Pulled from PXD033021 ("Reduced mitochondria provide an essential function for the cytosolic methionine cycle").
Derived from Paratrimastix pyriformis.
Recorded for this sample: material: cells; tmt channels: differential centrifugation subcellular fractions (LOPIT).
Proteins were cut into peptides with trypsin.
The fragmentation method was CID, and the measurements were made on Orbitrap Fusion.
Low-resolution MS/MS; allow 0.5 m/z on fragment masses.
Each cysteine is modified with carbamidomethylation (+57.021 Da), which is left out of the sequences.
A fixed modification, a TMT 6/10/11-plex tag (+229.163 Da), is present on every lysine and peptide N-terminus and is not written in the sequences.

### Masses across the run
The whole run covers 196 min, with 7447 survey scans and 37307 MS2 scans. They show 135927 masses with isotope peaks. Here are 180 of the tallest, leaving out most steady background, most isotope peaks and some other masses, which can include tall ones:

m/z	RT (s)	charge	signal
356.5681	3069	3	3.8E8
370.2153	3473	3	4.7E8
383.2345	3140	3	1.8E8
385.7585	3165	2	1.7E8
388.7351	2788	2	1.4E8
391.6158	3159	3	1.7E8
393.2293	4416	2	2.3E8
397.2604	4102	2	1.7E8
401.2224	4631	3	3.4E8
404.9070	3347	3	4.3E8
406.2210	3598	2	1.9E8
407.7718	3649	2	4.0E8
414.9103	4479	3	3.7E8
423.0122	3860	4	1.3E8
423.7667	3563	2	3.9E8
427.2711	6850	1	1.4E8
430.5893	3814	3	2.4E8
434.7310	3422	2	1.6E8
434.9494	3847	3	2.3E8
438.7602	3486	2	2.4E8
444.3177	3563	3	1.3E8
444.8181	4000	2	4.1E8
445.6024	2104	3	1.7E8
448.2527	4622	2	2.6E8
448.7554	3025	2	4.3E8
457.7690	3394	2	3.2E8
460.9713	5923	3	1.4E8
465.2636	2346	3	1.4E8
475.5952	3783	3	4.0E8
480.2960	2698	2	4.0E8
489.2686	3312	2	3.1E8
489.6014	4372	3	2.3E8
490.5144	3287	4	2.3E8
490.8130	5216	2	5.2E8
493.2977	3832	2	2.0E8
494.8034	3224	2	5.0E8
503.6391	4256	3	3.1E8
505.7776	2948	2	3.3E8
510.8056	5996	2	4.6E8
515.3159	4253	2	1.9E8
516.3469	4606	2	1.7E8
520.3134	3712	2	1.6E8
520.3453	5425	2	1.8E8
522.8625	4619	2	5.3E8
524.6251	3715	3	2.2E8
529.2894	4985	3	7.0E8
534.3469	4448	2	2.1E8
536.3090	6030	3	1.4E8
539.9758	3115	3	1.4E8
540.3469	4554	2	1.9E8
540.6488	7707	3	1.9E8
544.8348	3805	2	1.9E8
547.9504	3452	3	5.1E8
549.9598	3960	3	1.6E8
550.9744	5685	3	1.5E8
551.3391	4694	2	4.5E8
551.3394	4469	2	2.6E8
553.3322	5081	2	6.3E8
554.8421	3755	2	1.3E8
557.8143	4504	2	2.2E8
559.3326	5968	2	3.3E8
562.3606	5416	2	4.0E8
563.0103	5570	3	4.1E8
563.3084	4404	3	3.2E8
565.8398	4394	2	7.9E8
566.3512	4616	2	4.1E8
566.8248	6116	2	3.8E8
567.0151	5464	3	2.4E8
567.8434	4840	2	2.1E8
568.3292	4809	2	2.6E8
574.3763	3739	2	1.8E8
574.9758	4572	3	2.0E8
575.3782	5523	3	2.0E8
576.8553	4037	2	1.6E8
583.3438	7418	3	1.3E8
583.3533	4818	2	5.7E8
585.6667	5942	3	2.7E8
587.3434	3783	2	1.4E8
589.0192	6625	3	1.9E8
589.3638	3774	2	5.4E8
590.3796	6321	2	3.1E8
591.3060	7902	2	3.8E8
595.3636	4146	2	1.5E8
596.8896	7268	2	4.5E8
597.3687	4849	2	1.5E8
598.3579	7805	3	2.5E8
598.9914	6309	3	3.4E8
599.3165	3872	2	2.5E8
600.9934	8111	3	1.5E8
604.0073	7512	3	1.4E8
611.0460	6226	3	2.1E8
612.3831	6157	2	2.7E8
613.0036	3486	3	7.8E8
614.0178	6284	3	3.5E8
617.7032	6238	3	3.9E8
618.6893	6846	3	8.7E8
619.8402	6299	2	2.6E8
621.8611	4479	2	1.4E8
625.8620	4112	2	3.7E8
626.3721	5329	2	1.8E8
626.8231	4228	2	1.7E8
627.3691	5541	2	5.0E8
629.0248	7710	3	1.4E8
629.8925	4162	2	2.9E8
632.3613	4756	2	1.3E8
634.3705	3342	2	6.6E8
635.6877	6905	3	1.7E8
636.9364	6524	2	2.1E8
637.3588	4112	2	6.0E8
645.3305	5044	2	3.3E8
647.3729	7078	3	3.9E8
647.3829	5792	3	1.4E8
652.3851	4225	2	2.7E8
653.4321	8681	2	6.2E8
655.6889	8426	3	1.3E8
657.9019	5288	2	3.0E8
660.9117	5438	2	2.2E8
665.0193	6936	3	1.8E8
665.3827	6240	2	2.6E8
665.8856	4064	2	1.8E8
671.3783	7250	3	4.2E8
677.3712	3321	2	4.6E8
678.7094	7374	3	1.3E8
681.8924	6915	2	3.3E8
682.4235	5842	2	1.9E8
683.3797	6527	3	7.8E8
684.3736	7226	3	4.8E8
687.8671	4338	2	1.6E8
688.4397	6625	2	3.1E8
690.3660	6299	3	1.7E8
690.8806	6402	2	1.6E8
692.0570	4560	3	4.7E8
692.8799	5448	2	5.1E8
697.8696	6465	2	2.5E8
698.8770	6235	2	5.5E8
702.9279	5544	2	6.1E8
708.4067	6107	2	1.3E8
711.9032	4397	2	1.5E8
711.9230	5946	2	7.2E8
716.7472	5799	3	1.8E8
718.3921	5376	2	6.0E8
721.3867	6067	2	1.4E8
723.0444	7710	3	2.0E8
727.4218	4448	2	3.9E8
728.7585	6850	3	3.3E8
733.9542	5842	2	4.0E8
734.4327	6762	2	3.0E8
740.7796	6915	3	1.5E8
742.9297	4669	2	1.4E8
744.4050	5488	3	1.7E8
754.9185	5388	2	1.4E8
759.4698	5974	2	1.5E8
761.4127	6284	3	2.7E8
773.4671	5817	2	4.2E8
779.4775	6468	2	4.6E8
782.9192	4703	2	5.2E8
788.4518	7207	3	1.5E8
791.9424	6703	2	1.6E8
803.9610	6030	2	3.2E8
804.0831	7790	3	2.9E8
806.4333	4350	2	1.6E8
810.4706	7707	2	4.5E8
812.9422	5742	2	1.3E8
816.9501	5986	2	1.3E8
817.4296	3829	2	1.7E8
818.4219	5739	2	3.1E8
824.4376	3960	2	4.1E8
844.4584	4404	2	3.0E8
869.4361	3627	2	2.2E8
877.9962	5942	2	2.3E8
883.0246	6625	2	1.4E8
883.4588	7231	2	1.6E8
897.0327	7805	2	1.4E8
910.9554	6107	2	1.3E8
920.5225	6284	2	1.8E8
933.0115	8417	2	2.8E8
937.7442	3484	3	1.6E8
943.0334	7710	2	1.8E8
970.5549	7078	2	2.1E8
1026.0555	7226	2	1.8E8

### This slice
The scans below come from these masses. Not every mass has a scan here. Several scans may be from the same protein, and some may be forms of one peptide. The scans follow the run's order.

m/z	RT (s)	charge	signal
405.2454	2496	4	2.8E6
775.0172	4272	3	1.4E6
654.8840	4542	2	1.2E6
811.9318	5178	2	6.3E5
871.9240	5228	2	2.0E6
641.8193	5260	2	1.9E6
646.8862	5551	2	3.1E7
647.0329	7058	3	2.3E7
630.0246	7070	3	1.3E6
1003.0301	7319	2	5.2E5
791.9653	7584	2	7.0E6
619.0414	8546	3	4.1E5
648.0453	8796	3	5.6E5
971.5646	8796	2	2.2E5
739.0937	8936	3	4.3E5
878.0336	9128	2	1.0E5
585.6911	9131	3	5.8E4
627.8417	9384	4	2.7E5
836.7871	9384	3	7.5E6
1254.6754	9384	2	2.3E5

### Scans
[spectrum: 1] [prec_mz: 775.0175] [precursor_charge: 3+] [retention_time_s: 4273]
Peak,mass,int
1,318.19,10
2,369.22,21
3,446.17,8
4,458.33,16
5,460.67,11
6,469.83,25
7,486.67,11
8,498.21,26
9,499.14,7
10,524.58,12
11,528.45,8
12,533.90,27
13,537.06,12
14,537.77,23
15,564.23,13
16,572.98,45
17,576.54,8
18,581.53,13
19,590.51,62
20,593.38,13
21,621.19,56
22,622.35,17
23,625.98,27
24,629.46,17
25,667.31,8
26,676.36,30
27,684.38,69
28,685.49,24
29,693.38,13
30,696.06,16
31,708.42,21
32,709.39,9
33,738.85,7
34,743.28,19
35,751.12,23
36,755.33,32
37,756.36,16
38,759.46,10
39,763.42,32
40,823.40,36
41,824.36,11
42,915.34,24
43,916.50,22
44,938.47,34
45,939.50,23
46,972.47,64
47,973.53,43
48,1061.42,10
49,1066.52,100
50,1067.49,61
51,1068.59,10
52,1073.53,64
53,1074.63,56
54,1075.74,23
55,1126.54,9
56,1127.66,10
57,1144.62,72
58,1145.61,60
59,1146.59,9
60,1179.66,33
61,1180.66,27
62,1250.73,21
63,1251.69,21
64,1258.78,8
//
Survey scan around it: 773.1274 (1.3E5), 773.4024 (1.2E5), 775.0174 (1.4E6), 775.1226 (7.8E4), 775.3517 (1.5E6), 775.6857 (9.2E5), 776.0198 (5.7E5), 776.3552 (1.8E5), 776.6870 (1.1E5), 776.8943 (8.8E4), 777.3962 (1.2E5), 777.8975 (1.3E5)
Fragment ions:
* 369.22 = y3 +GHR
* 498.21 = y4 +E
* 684.38 = y5 +W
* 755.33 = y6 +A
* 915.34 = y7 +C
* 972.47 = y8 +G
* 1073.53 = y9 +T
* 1144.62 = y10 +A
* 572.98 = y10^2
* 629.46 = y11^2 +I
* 693.38 = y12^2 +Q
* 751.12 = y13^2 +D
* 458.33 = b3 +NGG
* 708.42 = b5 +YS
* 823.40 = b6 +D
* 938.47 = b7 +D
* 1066.52 = b8 +Q
* 1179.66 = b9 +I
* 590.51 = b9^2
* 1250.73 = b10 +A
* 625.98 = b10^2
* 676.36 = b11^2 +T
* 528.45 = y9-H2O^2
* 1126.54 = y10-H2O
* 581.53 = b9-H2O^2
* 696.06 = b12-H2O^2
* 593.38 = a4
* 499.14 = y4 iso1
* 685.49 = y5 iso1
* 709.39 = b5 iso1
* 756.36 = y6 iso1
* 824.36 = b6 iso1
* 939.50 = b7 iso1
* 973.53 = y8 iso1
* 1067.49 = b8 iso1
* 1145.61 = y10 iso1
* 1180.66 = b9 iso1
Putative peptide: NGGYSDDQIATGCAWEGHR 99%
From: ceramide glucosyltransferase (PAPYR_4873, A0ABQ8UJB9)

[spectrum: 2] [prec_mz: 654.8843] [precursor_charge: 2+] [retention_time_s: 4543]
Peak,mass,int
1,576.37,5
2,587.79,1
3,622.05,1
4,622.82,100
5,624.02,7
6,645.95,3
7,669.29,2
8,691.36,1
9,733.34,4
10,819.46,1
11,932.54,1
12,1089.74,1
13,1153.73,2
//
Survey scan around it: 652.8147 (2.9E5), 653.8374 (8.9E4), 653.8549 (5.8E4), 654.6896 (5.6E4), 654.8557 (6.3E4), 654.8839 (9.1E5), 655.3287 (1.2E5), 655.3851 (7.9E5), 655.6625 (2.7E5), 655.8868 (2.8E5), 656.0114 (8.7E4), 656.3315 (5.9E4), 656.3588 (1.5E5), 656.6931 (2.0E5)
Fragment ions:
* 576.37 = y3 +LSK
* 733.34 = b4
* 645.95 = prec-H2O^2
Putative peptide: M[Oxidation]LQDLSK 90%
From: T-complex protein 1 subunit delta (PAPYR_8727, A0ABQ8UA52)

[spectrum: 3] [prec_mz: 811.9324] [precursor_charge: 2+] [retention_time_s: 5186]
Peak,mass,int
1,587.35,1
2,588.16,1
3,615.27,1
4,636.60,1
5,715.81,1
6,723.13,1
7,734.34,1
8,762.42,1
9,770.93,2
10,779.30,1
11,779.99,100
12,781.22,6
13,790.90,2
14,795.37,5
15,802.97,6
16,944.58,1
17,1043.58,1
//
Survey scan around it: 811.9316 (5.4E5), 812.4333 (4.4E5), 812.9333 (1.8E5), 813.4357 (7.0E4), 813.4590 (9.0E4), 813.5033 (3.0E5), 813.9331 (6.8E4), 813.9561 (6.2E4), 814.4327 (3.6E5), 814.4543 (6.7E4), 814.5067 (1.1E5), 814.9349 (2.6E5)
Fragment ions:
* 802.97 = prec-H2O^2
Putative peptide: SQAVM[Oxidation]LSNVMAAR 60%
From: T-complex protein 1 subunit delta (PAPYR_8727, A0ABQ8UA52), if the peptide is right

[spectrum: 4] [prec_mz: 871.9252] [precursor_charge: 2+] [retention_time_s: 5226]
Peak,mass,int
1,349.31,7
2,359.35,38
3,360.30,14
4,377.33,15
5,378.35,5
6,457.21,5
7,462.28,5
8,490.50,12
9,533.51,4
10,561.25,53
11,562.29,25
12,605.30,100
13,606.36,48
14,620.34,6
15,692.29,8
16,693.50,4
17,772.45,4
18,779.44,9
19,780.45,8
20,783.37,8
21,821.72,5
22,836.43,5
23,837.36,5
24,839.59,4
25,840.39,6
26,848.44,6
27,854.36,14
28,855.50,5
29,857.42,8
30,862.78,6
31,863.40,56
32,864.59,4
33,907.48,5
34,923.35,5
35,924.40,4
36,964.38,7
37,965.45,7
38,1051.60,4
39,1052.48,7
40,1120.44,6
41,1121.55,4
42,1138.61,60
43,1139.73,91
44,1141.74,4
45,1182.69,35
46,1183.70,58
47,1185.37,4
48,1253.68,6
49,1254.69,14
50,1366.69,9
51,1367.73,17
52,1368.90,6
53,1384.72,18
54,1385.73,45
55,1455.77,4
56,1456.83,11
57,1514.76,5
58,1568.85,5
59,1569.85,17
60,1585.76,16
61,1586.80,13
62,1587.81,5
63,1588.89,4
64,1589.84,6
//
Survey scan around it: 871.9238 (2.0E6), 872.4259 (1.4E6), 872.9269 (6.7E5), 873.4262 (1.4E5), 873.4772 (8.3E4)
Fragment ions:
* 359.35 = y3 +AIR
* 561.25 = y5 +SD
* 907.48 = y9
* 964.38 = y10 +G
* 1051.60 = y11 +S
* 1138.61 = y12 +S
* 1253.68 = y13 +D
* 1366.69 = y14 +L
* 377.33 = b1 +F
* 490.50 = b2 +L
* 605.30 = b3 +D
* 692.29 = b4 +S
* 779.44 = b5 +S
* 836.43 = b6 +G
* 1182.69 = b10
* 1384.72 = b12 +SD
* 1455.77 = b13 +A
* 1568.85 = b14 +I
* 457.21 = y4-NH3
* 1120.44 = y12-H2O
* 349.31 = a1
* 462.28 = a2
* 863.40 = prec-H2O^2
* 378.35 = b1 iso1
* 562.29 = y5 iso1
* 606.36 = b3 iso1
Putative peptide: FLDSSGSGSDSDAIR 99%
From: Choice-of-anchor D domain (PAPYR_5643, A0ABQ8UIP6)

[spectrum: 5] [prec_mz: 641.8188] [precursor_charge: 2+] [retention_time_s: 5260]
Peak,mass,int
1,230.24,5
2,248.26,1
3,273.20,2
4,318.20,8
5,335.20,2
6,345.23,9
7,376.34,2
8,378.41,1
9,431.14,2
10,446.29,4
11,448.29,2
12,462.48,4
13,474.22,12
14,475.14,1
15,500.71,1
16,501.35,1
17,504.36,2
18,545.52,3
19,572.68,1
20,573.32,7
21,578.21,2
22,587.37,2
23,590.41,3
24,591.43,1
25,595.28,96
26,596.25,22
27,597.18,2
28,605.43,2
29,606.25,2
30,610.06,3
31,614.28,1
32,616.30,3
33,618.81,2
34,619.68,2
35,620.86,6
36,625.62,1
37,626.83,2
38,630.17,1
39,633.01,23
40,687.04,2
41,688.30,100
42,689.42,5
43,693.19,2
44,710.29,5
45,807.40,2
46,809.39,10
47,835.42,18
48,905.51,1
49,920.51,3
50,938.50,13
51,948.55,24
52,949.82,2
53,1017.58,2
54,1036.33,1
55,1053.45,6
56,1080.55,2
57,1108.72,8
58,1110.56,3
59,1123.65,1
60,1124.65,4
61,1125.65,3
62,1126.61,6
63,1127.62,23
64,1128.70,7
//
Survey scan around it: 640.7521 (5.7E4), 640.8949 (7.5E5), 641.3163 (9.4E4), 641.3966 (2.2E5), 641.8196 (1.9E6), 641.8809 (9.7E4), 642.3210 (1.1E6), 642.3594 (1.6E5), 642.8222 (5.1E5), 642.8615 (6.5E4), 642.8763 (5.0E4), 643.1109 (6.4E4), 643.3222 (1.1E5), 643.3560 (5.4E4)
Fragment ions:
* 335.20 = y2 +CR
* 448.29 = y3 +I
* 595.28 = y4 +F
* 710.29 = y5 +D
* 809.39 = y6 +V
* 938.50 = y7 +E
* 345.23 = b1 +D
* 474.22 = b2 +E
* 573.32 = b3 +V
* 688.30 = b4 +D
* 835.42 = b5 +F
* 948.55 = b6 +I
* 1108.72 = b7 +C
* 318.20 = y2-NH3
* 578.21 = y4-NH3
* 446.29 = a2
* 1080.55 = a7
* 633.01 = prec-H2O^2
* 475.14 = b2 iso1
* 596.25 = y4 iso1
* 689.42 = b4 iso1
Putative peptide: DEVDFICR 99%
From: T-complex protein 1 subunit delta (PAPYR_8727, A0ABQ8UA52)

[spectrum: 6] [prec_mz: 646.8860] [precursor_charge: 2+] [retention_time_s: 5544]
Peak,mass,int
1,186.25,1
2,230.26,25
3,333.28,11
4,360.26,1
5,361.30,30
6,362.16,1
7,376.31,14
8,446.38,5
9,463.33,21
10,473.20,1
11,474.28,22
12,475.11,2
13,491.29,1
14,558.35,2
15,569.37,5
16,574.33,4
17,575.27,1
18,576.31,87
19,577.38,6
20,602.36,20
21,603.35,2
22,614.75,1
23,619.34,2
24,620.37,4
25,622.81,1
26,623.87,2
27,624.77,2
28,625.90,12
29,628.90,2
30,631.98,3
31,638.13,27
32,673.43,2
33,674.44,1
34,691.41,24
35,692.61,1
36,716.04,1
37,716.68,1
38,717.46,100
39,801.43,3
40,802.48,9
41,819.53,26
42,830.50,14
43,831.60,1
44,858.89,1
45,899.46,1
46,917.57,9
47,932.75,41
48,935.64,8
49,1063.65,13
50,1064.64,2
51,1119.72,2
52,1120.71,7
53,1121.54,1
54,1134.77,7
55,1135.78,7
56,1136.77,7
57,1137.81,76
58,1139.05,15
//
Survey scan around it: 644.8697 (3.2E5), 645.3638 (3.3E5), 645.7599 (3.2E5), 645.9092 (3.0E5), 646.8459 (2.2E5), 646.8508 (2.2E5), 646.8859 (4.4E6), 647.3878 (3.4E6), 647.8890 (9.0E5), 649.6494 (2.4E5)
Fragment ions:
* 376.31 = y1 +K
* 463.33 = y2 +S
* 576.31 = y3 +L
* 691.41 = y4 +D
* 819.53 = y5 +Q
* 932.75 = y6 +L
* 361.30 = b1 +M
* 474.28 = b2 +L
* 602.36 = b3 +Q
* 717.46 = b4 +D
* 830.50 = b5 +L
* 917.57 = b6 +S
* 673.43 = y4-H2O
* 801.43 = y5-H2O
* 333.28 = a1
* 574.33 = a3
* 802.48 = y5-NH3 or a5
* 638.13 = prec-H2O^2
* 362.16 = b1 iso1
* 475.11 = b2 iso1
* 577.38 = y3 iso1
* 603.35 = b3 iso1
* 831.60 = b5 iso1
Putative peptide: MLQDLSK 99%
From: T-complex protein 1 subunit delta (PAPYR_8727, A0ABQ8UA52)

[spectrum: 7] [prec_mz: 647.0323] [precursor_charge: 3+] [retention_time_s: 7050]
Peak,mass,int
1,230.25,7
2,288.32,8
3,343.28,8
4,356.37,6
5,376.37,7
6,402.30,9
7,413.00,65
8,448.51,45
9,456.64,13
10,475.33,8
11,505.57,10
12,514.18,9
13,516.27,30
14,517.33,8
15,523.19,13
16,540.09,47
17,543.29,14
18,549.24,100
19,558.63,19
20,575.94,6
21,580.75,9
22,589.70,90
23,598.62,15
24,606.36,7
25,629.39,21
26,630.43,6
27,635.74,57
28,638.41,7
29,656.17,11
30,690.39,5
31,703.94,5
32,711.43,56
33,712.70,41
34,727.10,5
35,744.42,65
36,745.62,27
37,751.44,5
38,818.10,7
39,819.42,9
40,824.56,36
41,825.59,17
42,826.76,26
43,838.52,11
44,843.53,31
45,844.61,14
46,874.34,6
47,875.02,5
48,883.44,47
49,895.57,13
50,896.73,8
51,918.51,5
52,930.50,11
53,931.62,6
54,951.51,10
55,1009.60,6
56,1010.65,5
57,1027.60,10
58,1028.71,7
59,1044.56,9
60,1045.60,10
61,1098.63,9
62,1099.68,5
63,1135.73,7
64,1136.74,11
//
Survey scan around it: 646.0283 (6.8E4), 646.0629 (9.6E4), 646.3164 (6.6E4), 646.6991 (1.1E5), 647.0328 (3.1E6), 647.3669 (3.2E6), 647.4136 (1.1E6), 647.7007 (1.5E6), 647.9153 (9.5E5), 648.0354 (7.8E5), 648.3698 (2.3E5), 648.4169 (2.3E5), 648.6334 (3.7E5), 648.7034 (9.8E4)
Fragment ions:
* 288.32 = y2 +IR
* 402.30 = y3 +N
* 516.27 = y4 +N
* 629.39 = y5 +L
* 744.42 = y6 +D
* 843.53 = y7 +V
* 930.50 = y8 +S
* 1044.56 = y9 +N
* 523.19 = y9^2
* 558.63 = y10^2 +A
* 543.29 = b3 +VVD
* 711.43 = b5 +PA
* 824.56 = b6 +I
* 413.00 = b6^2
* 895.57 = b7 +A
* 448.51 = b7^2
* 1009.60 = b8 +N
* 505.57 = b8^2
* 549.24 = b9^2 +S
* 598.62 = b10^2 +V
* 656.17 = b11^2 +D
* 712.70 = b12^2 +L
* 826.76 = b14^2 +NN
* 883.44 = b15^2 +I
* 540.09 = b9-H2O^2
* 517.33 = y4 iso1
* 630.43 = y5 iso1
* 825.59 = b6 iso1
* 844.61 = y7 iso1
* 896.73 = b7 iso1
* 931.62 = y8 iso1
Putative peptide: VVDPAIANSVDLNNIR 99%
From: T-complex protein 1 subunit delta (PAPYR_8727, A0ABQ8UA52)

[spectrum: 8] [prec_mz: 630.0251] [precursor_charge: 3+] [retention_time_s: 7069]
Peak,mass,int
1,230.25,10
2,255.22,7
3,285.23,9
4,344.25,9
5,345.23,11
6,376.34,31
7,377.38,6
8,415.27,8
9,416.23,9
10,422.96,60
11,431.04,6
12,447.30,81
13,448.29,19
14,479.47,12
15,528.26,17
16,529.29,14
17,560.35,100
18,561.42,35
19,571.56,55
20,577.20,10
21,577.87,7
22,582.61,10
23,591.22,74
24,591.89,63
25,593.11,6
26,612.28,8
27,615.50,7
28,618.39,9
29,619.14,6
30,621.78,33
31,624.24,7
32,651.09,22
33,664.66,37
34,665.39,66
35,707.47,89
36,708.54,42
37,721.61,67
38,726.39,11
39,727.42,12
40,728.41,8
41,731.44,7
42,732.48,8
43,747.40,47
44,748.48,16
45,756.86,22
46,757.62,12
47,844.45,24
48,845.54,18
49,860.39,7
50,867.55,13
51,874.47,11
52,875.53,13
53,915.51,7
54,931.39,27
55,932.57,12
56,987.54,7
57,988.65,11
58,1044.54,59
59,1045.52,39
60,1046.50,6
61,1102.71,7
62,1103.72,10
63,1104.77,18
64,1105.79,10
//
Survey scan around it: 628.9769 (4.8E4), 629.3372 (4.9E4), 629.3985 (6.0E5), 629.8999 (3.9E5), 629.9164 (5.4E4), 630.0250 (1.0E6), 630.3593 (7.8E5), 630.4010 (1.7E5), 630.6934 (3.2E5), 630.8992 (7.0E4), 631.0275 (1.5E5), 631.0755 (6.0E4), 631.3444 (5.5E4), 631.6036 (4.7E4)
Fragment ions:
* 376.34 = y1 +K
* 447.30 = y2 +A
* 560.35 = y3 +L
* 707.47 = y4 +F
* 844.45 = y5 +H
* 422.96 = y5^2
* 479.47 = y6^2 +L
* 571.56 = y8^2 +LA
* 345.23 = b1 +D
* 416.23 = b2 +A
* 747.40 = b5 +TN[Deamidated]D
* 860.39 = b6 +L
* 431.04 = b6^2
* 931.39 = b7 +A
* 1044.54 = b8 +L
* 591.22 = b9^2 +H
* 664.66 = b10^2 +F
* 721.61 = b11^2 +L
* 756.86 = b12^2 +A
* 624.24 = prec-H2O^3
* 377.38 = y1 iso1
* 448.29 = y2 iso1
* 561.42 = y3 iso1
* 708.54 = y4 iso1
* 748.48 = b5 iso1
* 932.57 = b7 iso1
* 1045.52 = b8 iso1
Putative peptide: DATN[Deamidated]DLALHFLAK 90%
From: T-complex protein 1 subunit delta (PAPYR_8727, A0ABQ8UA52)

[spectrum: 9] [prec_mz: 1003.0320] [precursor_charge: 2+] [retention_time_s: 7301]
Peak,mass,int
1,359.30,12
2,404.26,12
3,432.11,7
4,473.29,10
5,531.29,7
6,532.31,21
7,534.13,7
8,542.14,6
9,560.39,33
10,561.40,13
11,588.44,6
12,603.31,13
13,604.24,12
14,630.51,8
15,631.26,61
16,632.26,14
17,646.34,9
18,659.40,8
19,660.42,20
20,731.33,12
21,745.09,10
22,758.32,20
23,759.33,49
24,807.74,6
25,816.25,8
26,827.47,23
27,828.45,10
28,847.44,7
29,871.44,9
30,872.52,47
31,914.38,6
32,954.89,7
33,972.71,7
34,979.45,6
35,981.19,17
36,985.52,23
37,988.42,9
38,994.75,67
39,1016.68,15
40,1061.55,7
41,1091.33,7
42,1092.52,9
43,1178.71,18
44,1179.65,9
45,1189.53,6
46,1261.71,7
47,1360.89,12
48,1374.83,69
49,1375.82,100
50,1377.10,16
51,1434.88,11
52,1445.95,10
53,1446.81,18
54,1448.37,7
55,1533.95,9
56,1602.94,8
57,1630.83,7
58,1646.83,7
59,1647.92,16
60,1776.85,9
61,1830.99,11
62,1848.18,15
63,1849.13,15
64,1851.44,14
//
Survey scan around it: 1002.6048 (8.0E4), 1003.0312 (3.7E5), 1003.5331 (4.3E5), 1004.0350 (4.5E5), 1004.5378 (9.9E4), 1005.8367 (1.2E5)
Fragment ions:
* 404.26 = y4
* 646.34 = y6 +LE
* 1178.71 = y11
* 1374.83 = y13 +PV
* 1445.95 = y14 +A
* 1646.83 = y16 +NS
* 359.30 = b1 +E
* 473.29 = b2 +N
* 560.39 = b3 +S
* 631.26 = b4 +A
* 827.47 = b6 +PV
* 1061.55 = b8 +SF
* 1189.53 = b9 +Q
* 1830.99 = b16
* 630.51 = y12-H2O^2
* 532.31 = a3
* 603.31 = a4
* 561.40 = b3 iso1
* 632.26 = b4 iso1
* 828.45 = b6 iso1
* 1179.65 = y11 iso1
Putative peptide: ENSAPVSFQAVLEATGR 99%
From: Choice-of-anchor D domain (PAPYR_5643, A0ABQ8UIP6)

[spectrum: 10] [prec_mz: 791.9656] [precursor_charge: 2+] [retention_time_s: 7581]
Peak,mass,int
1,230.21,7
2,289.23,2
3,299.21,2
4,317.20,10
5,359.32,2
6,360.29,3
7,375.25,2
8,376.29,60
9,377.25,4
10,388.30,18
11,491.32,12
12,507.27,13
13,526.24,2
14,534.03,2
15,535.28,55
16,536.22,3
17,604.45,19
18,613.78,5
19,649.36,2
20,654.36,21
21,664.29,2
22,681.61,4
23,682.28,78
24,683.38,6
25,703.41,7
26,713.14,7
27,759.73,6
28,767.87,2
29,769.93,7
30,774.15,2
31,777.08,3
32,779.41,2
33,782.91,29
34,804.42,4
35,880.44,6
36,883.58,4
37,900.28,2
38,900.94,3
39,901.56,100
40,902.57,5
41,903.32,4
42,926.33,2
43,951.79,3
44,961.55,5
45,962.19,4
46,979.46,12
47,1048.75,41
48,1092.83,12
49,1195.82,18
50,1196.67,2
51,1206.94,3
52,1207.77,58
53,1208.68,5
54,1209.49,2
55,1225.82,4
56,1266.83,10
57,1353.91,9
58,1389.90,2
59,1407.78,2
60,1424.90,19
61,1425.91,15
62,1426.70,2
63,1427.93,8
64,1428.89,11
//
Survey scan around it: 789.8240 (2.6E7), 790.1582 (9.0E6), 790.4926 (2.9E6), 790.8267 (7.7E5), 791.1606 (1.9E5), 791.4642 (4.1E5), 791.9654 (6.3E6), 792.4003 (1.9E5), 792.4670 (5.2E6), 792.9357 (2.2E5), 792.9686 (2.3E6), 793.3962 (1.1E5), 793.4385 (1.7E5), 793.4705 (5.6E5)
Fragment ions:
* 376.29 = y1 +K
* 491.32 = y2 +D
* 604.45 = y3 +L
* 703.41 = y4 +V
* 804.42 = y5 +T
* 901.56 = y6 +P
* 1048.75 = y7 +F
* 1195.82 = y8 +F
* 1266.83 = y9 +A
* 317.20 = b1 +S
* 388.30 = b2 +A
* 535.28 = b3 +F
* 682.28 = b4 +F
* 779.41 = b5 +P
* 880.44 = b6 +T
* 979.46 = b7 +V
* 1092.83 = b8 +L
* 1207.77 = b9 +D
* 883.58 = y6-H2O
* 664.29 = b4-H2O
* 961.55 = b7-H2O
* 289.23 = a1
* 360.29 = a2
* 507.27 = a3
* 654.36 = a4
* 782.91 = prec-H2O^2
* 377.25 = y1 iso1
* 536.22 = b3 iso1
* 683.38 = b4 iso1
* 902.57 = y6 iso1
* 1196.67 = y8 iso1
* 1208.68 = b9 iso1
Putative peptide: SAFFPTVLDK 99%
From: ceramide glucosyltransferase (PAPYR_4873, A0ABQ8UJB9)

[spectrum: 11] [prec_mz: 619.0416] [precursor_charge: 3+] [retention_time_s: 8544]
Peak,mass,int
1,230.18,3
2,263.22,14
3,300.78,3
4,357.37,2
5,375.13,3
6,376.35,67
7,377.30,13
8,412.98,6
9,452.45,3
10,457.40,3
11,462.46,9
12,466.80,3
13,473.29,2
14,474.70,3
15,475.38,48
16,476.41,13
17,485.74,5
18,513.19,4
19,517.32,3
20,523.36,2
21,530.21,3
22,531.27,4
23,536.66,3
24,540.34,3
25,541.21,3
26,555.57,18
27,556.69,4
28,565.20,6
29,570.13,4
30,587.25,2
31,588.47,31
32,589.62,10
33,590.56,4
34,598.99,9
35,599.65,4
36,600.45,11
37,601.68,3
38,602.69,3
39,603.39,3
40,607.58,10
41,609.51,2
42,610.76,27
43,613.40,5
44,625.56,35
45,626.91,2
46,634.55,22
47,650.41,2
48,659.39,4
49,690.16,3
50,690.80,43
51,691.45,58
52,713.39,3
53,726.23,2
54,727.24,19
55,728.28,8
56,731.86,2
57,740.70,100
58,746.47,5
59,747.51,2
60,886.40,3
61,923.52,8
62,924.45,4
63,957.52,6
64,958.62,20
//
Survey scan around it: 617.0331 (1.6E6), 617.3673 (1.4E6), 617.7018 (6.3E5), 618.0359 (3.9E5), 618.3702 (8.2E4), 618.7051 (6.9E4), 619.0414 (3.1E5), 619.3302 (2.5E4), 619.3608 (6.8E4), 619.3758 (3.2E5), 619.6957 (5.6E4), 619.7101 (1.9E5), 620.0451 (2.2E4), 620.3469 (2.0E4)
Fragment ions:
* 376.35 = y1 +K
* 475.38 = y2 +V
* 588.47 = y3 +L
* 746.47 = y5 +SA
* 466.80 = y6^2 +W
* 517.32 = b3 +TAD
* 923.52 = b7
* 462.46 = b7^2
* 555.57 = b8^2 +W
* 598.99 = b9^2 +S
* 634.55 = b10^2 +A
* 690.80 = b11^2 +L
* 740.70 = b12^2 +V
* 457.40 = y2-H2O
* 625.56 = b10-H2O^2
* 377.30 = y1 iso1
* 476.41 = y2 iso1
* 589.62 = y3 iso1
* 747.51 = y5 iso1
* 924.45 = b7 iso1
Putative peptide: TADPLPVWSALVK 99%
From: Choice-of-anchor D domain (PAPYR_5643, A0ABQ8UIP6)

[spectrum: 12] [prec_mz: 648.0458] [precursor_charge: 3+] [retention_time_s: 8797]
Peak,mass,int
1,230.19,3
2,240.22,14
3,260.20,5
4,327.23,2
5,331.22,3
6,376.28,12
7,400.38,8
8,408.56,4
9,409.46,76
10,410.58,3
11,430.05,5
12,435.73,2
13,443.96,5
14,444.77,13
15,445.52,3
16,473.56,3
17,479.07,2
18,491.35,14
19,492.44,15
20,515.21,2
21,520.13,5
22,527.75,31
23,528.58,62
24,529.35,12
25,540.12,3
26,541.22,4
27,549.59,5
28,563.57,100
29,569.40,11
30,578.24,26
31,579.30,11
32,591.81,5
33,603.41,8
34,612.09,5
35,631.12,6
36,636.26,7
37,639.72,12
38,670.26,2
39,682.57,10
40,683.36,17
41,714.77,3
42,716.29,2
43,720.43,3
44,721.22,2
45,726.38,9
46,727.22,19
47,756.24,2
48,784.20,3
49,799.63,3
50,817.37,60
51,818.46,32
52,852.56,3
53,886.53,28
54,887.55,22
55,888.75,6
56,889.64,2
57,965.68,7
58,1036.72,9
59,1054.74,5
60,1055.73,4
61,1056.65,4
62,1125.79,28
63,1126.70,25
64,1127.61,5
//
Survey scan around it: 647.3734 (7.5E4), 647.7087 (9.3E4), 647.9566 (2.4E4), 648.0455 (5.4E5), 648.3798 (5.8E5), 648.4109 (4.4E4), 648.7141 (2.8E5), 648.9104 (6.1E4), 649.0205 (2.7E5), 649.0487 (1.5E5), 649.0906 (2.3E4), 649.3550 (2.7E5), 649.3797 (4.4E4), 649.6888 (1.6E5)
Fragment ions:
* 376.28 = y1 +K
* 491.35 = y2 +D
* 578.24 = y3 +S
* 720.43 = y5 +AA
* 817.37 = y6 +P
* 409.46 = y6^2
* 444.77 = y7^2 +A
* 603.41 = b3 +LLF
* 886.53 = b5 +PW
* 492.44 = b6^2 +P
* 1054.74 = b7 +A
* 527.75 = b7^2
* 1125.79 = b8 +A
* 563.57 = b8^2
* 612.09 = b9^2 +P
* 726.38 = b12^2 +AAS
* 682.57 = b4-H2O or b11^2
* 579.30 = y3 iso1
* 818.46 = y6 iso1
* 1126.70 = b8 iso1
Putative peptide: LLFPWPAAPAASDK 99%
From: CUE domain-containing protein (PAPYR_6616, A0ABQ8UIP9)

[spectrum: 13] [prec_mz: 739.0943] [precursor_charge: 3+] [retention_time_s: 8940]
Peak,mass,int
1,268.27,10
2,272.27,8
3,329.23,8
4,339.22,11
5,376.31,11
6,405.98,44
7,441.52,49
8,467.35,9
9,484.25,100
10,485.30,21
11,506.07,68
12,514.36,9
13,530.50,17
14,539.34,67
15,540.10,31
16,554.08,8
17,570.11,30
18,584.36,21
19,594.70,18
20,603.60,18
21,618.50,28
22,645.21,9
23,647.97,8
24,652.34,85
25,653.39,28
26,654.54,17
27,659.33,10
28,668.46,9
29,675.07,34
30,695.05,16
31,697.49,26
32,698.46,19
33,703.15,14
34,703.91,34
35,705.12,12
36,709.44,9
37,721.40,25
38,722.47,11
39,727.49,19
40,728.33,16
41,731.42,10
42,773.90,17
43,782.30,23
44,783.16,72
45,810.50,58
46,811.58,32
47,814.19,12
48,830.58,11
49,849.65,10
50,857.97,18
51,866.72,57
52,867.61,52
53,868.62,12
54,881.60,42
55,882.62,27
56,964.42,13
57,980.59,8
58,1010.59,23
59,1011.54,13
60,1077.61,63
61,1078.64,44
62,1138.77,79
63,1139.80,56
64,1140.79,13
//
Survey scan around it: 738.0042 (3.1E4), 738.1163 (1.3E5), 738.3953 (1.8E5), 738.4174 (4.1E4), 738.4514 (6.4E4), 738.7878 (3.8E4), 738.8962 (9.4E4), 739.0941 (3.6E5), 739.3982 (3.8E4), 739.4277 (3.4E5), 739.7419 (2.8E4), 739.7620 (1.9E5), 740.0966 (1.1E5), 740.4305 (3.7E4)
Fragment ions:
* 484.25 = y4
* 652.34 = y6 +PA
* 980.59 = y10
* 1077.61 = y11 +P
* 539.34 = y11^2
* 603.60 = y12^2 +Q
* 584.36 = b3 +LLQ
* 697.49 = b4 +L
* 881.60 = b6 +LA
* 1010.59 = b7 +E
* 1138.77 = b8 +Q
* 618.50 = b9^2 +P
* 675.07 = b10^2 +L
* 866.72 = b15^2
* 721.40 = y7-H2O
* 405.98 = y8^2 or b5^2
* 810.50 = y8 or b5
* 485.30 = y4 iso1
* 653.39 = y6 iso1
* 722.47 = y7-H2O iso1
* 882.62 = b6 iso1
* 1011.54 = b7 iso1
* 1078.64 = y11 iso1
* 1139.80 = b8 iso1
Putative peptide: LLQLLAEQPLGASPAPPDR 99%
From: TmcB/TmcC TPR repeats domain-containing protein (PAPYR_9427, A0ABQ8U8C6)

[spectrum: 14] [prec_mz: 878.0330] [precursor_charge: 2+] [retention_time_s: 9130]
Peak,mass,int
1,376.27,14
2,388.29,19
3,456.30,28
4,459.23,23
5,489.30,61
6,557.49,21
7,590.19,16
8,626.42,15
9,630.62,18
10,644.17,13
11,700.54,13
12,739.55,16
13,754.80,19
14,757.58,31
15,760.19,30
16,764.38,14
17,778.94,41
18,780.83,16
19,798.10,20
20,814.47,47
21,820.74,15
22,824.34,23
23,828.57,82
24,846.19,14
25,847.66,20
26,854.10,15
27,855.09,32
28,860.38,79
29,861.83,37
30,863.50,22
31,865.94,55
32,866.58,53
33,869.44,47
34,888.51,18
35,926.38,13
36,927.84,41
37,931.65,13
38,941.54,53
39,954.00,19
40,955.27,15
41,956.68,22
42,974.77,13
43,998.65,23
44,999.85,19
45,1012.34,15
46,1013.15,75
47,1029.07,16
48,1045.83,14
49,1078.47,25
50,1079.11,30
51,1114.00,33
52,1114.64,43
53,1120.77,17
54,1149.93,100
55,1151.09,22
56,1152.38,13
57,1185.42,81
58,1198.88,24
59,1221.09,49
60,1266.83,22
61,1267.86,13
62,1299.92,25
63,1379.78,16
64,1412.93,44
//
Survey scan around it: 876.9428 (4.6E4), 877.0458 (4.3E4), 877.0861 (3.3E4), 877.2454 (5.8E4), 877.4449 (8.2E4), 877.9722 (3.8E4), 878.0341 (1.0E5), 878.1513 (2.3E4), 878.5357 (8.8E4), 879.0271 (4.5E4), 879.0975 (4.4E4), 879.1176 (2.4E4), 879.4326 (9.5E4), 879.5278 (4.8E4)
Fragment ions:
* 376.27 = y3 +SNR
* 489.30 = y4 +L
* 814.47 = y7 +PLD
* 927.84 = y8 +I
* 998.65 = y9 +A
* 1198.88 = y11 +SI
* 1299.92 = y12 +T
* 1412.93 = y13 +L
* 456.30 = b2 +IL
* 557.49 = b3 +T
* 757.58 = b5 +SI
* 828.57 = b6 +A
* 941.54 = b7 +I
* 1266.83 = b10 +PLD
* 1379.78 = b11 +L
* 626.42 = b4-H2O
* 739.55 = b5-H2O
* 869.44 = prec-H2O^2
* 1267.86 = b10 iso1
Putative peptide: ILTSIAIPLDLSNR 99%
From: T-complex protein 1 subunit delta (PAPYR_8727, A0ABQ8UA52)

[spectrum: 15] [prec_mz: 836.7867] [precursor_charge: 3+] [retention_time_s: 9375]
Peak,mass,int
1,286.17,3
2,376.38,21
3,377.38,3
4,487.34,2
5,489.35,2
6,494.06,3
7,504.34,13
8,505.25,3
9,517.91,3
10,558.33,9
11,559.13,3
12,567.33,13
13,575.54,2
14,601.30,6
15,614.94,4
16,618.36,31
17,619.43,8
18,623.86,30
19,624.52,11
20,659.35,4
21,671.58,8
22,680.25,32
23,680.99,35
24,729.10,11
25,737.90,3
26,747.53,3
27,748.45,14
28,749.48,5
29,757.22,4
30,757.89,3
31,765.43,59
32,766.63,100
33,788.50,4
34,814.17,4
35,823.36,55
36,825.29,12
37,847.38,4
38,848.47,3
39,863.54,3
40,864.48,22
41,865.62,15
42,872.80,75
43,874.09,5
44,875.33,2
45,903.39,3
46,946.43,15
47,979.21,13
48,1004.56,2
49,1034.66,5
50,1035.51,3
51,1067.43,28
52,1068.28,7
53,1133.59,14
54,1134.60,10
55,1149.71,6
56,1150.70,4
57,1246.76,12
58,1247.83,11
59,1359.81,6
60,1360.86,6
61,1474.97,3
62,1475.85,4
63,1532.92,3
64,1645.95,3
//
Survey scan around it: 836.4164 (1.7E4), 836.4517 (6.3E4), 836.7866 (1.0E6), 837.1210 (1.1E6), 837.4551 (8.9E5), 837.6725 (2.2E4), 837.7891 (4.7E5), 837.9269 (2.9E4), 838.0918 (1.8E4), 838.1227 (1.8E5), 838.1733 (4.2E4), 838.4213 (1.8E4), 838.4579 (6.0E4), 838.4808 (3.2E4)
Fragment ions:
* 376.38 = y1 +K
* 504.34 = y2 +Q
* 618.36 = y3 +N
* 765.43 = y4 +F
* 864.48 = y5 +V
* 489.35 = y6^2 +L
* 1034.66 = y7 +G
* 517.91 = y7^2
* 1149.71 = y8 +D
* 575.54 = y8^2
* 659.35 = b5
* 788.50 = b6 +E
* 903.39 = b7 +D
* 1004.56 = b8 +T
* 1133.59 = b9 +E
* 567.33 = b9^2
* 1246.76 = b10 +L
* 623.86 = b10^2
* 1359.81 = b11 +I
* 680.25 = b11^2
* 737.90 = b12^2 +D
* 766.63 = b13^2 +G
* 823.36 = b14^2 +L
* 872.80 = b15^2 +V
* 946.43 = b16^2 +F
* 1067.43 = b18^2 +NQ
* 487.34 = y2-NH3
* 601.30 = y3-NH3
* 747.53 = y4-H2O
* 748.45 = y4-NH3
* 558.33 = b9-H2O^2
* 614.94 = b10-H2O^2
* 729.10 = b12-H2O^2
* 863.54 = b15-H2O^2
* 377.38 = y1 iso1
* 505.25 = y2 iso1
* 619.43 = y3 iso1
* 749.48 = y4-NH3 iso1
* 865.62 = y5 iso1
* 1035.51 = y7 iso1
* 1134.60 = b9 iso1
* 1150.70 = y8 iso1
* 1247.83 = b10 iso1
* 1360.86 = b11 iso1
Putative peptide: LGGAMEDTELIDGLVFNQK 99%
From: T-complex protein 1 subunit delta (PAPYR_8727, A0ABQ8UA52)

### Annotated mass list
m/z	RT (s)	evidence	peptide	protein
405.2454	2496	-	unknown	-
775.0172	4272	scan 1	NGGYSDDQIATGCAWEGHR	ceramide glucosyltransferase (A0ABQ8UJB9)
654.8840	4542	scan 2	M[Oxidation]LQDLSK	T-complex protein 1 subunit delta (A0ABQ8UA52)
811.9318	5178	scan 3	SQAVM[Oxidation]LSNVMAAR (uncertain)	T-complex protein 1 subunit delta (A0ABQ8UA52), if the peptide is right
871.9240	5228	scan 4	FLDSSGSGSDSDAIR	Choice-of-anchor D domain (A0ABQ8UIP6)
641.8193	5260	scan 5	DEVDFICR	T-complex protein 1 subunit delta (A0ABQ8UA52)
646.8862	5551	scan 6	MLQDLSK	T-complex protein 1 subunit delta (A0ABQ8UA52)
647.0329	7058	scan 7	VVDPAIANSVDLNNIR	T-complex protein 1 subunit delta (A0ABQ8UA52)
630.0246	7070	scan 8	DATN[Deamidated]DLALHFLAK	T-complex protein 1 subunit delta (A0ABQ8UA52)
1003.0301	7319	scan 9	ENSAPVSFQAVLEATGR	Choice-of-anchor D domain (A0ABQ8UIP6)
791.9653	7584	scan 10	SAFFPTVLDK	ceramide glucosyltransferase (A0ABQ8UJB9)
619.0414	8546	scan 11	TADPLPVWSALVK	Choice-of-anchor D domain (A0ABQ8UIP6)
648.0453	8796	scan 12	LLFPWPAAPAASDK	CUE domain-containing protein (A0ABQ8UIP9)
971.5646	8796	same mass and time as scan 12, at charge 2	LLFPWPAAPAASDK	CUE domain-containing protein (A0ABQ8UIP9)
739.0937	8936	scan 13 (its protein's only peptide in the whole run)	LLQLLAEQPLGASPAPPDR	TmcB/TmcC TPR repeats domain-containing protein (A0ABQ8U8C6) (rests on one peptide)
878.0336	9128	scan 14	ILTSIAIPLDLSNR	T-complex protein 1 subunit delta (A0ABQ8UA52)
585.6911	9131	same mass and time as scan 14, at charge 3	ILTSIAIPLDLSNR	T-complex protein 1 subunit delta (A0ABQ8UA52)
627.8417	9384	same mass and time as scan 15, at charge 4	LGGAMEDTELIDGLVFNQK	T-complex protein 1 subunit delta (A0ABQ8UA52)
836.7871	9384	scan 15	LGGAMEDTELIDGLVFNQK	T-complex protein 1 subunit delta (A0ABQ8UA52)
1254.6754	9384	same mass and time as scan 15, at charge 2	LGGAMEDTELIDGLVFNQK	T-complex protein 1 subunit delta (A0ABQ8UA52)

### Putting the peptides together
- Scans 1 and 10: 2 peptides of ceramide glucosyltransferase (PAPYR_4873, A0ABQ8UJB9). These scans cover residues 155-173 and 180-189 of its 491 residues.
- Scans 2, 5, 6, 7, 8, 14 and 15: 6 peptides of T-complex protein 1 subunit delta (PAPYR_8727, A0ABQ8UA52). These scans cover residues 68-74, 125-138, 172-187, 192-210, 287-299 and 311-318 of its 518 residues. Scan 3 may belong here too.
- Scans 4, 9 and 11: 3 peptides of Choice-of-anchor D domain (PAPYR_5643, A0ABQ8UIP6). These scans cover residues 731-745, 891-903 and 1274-1290 of its 2750 residues.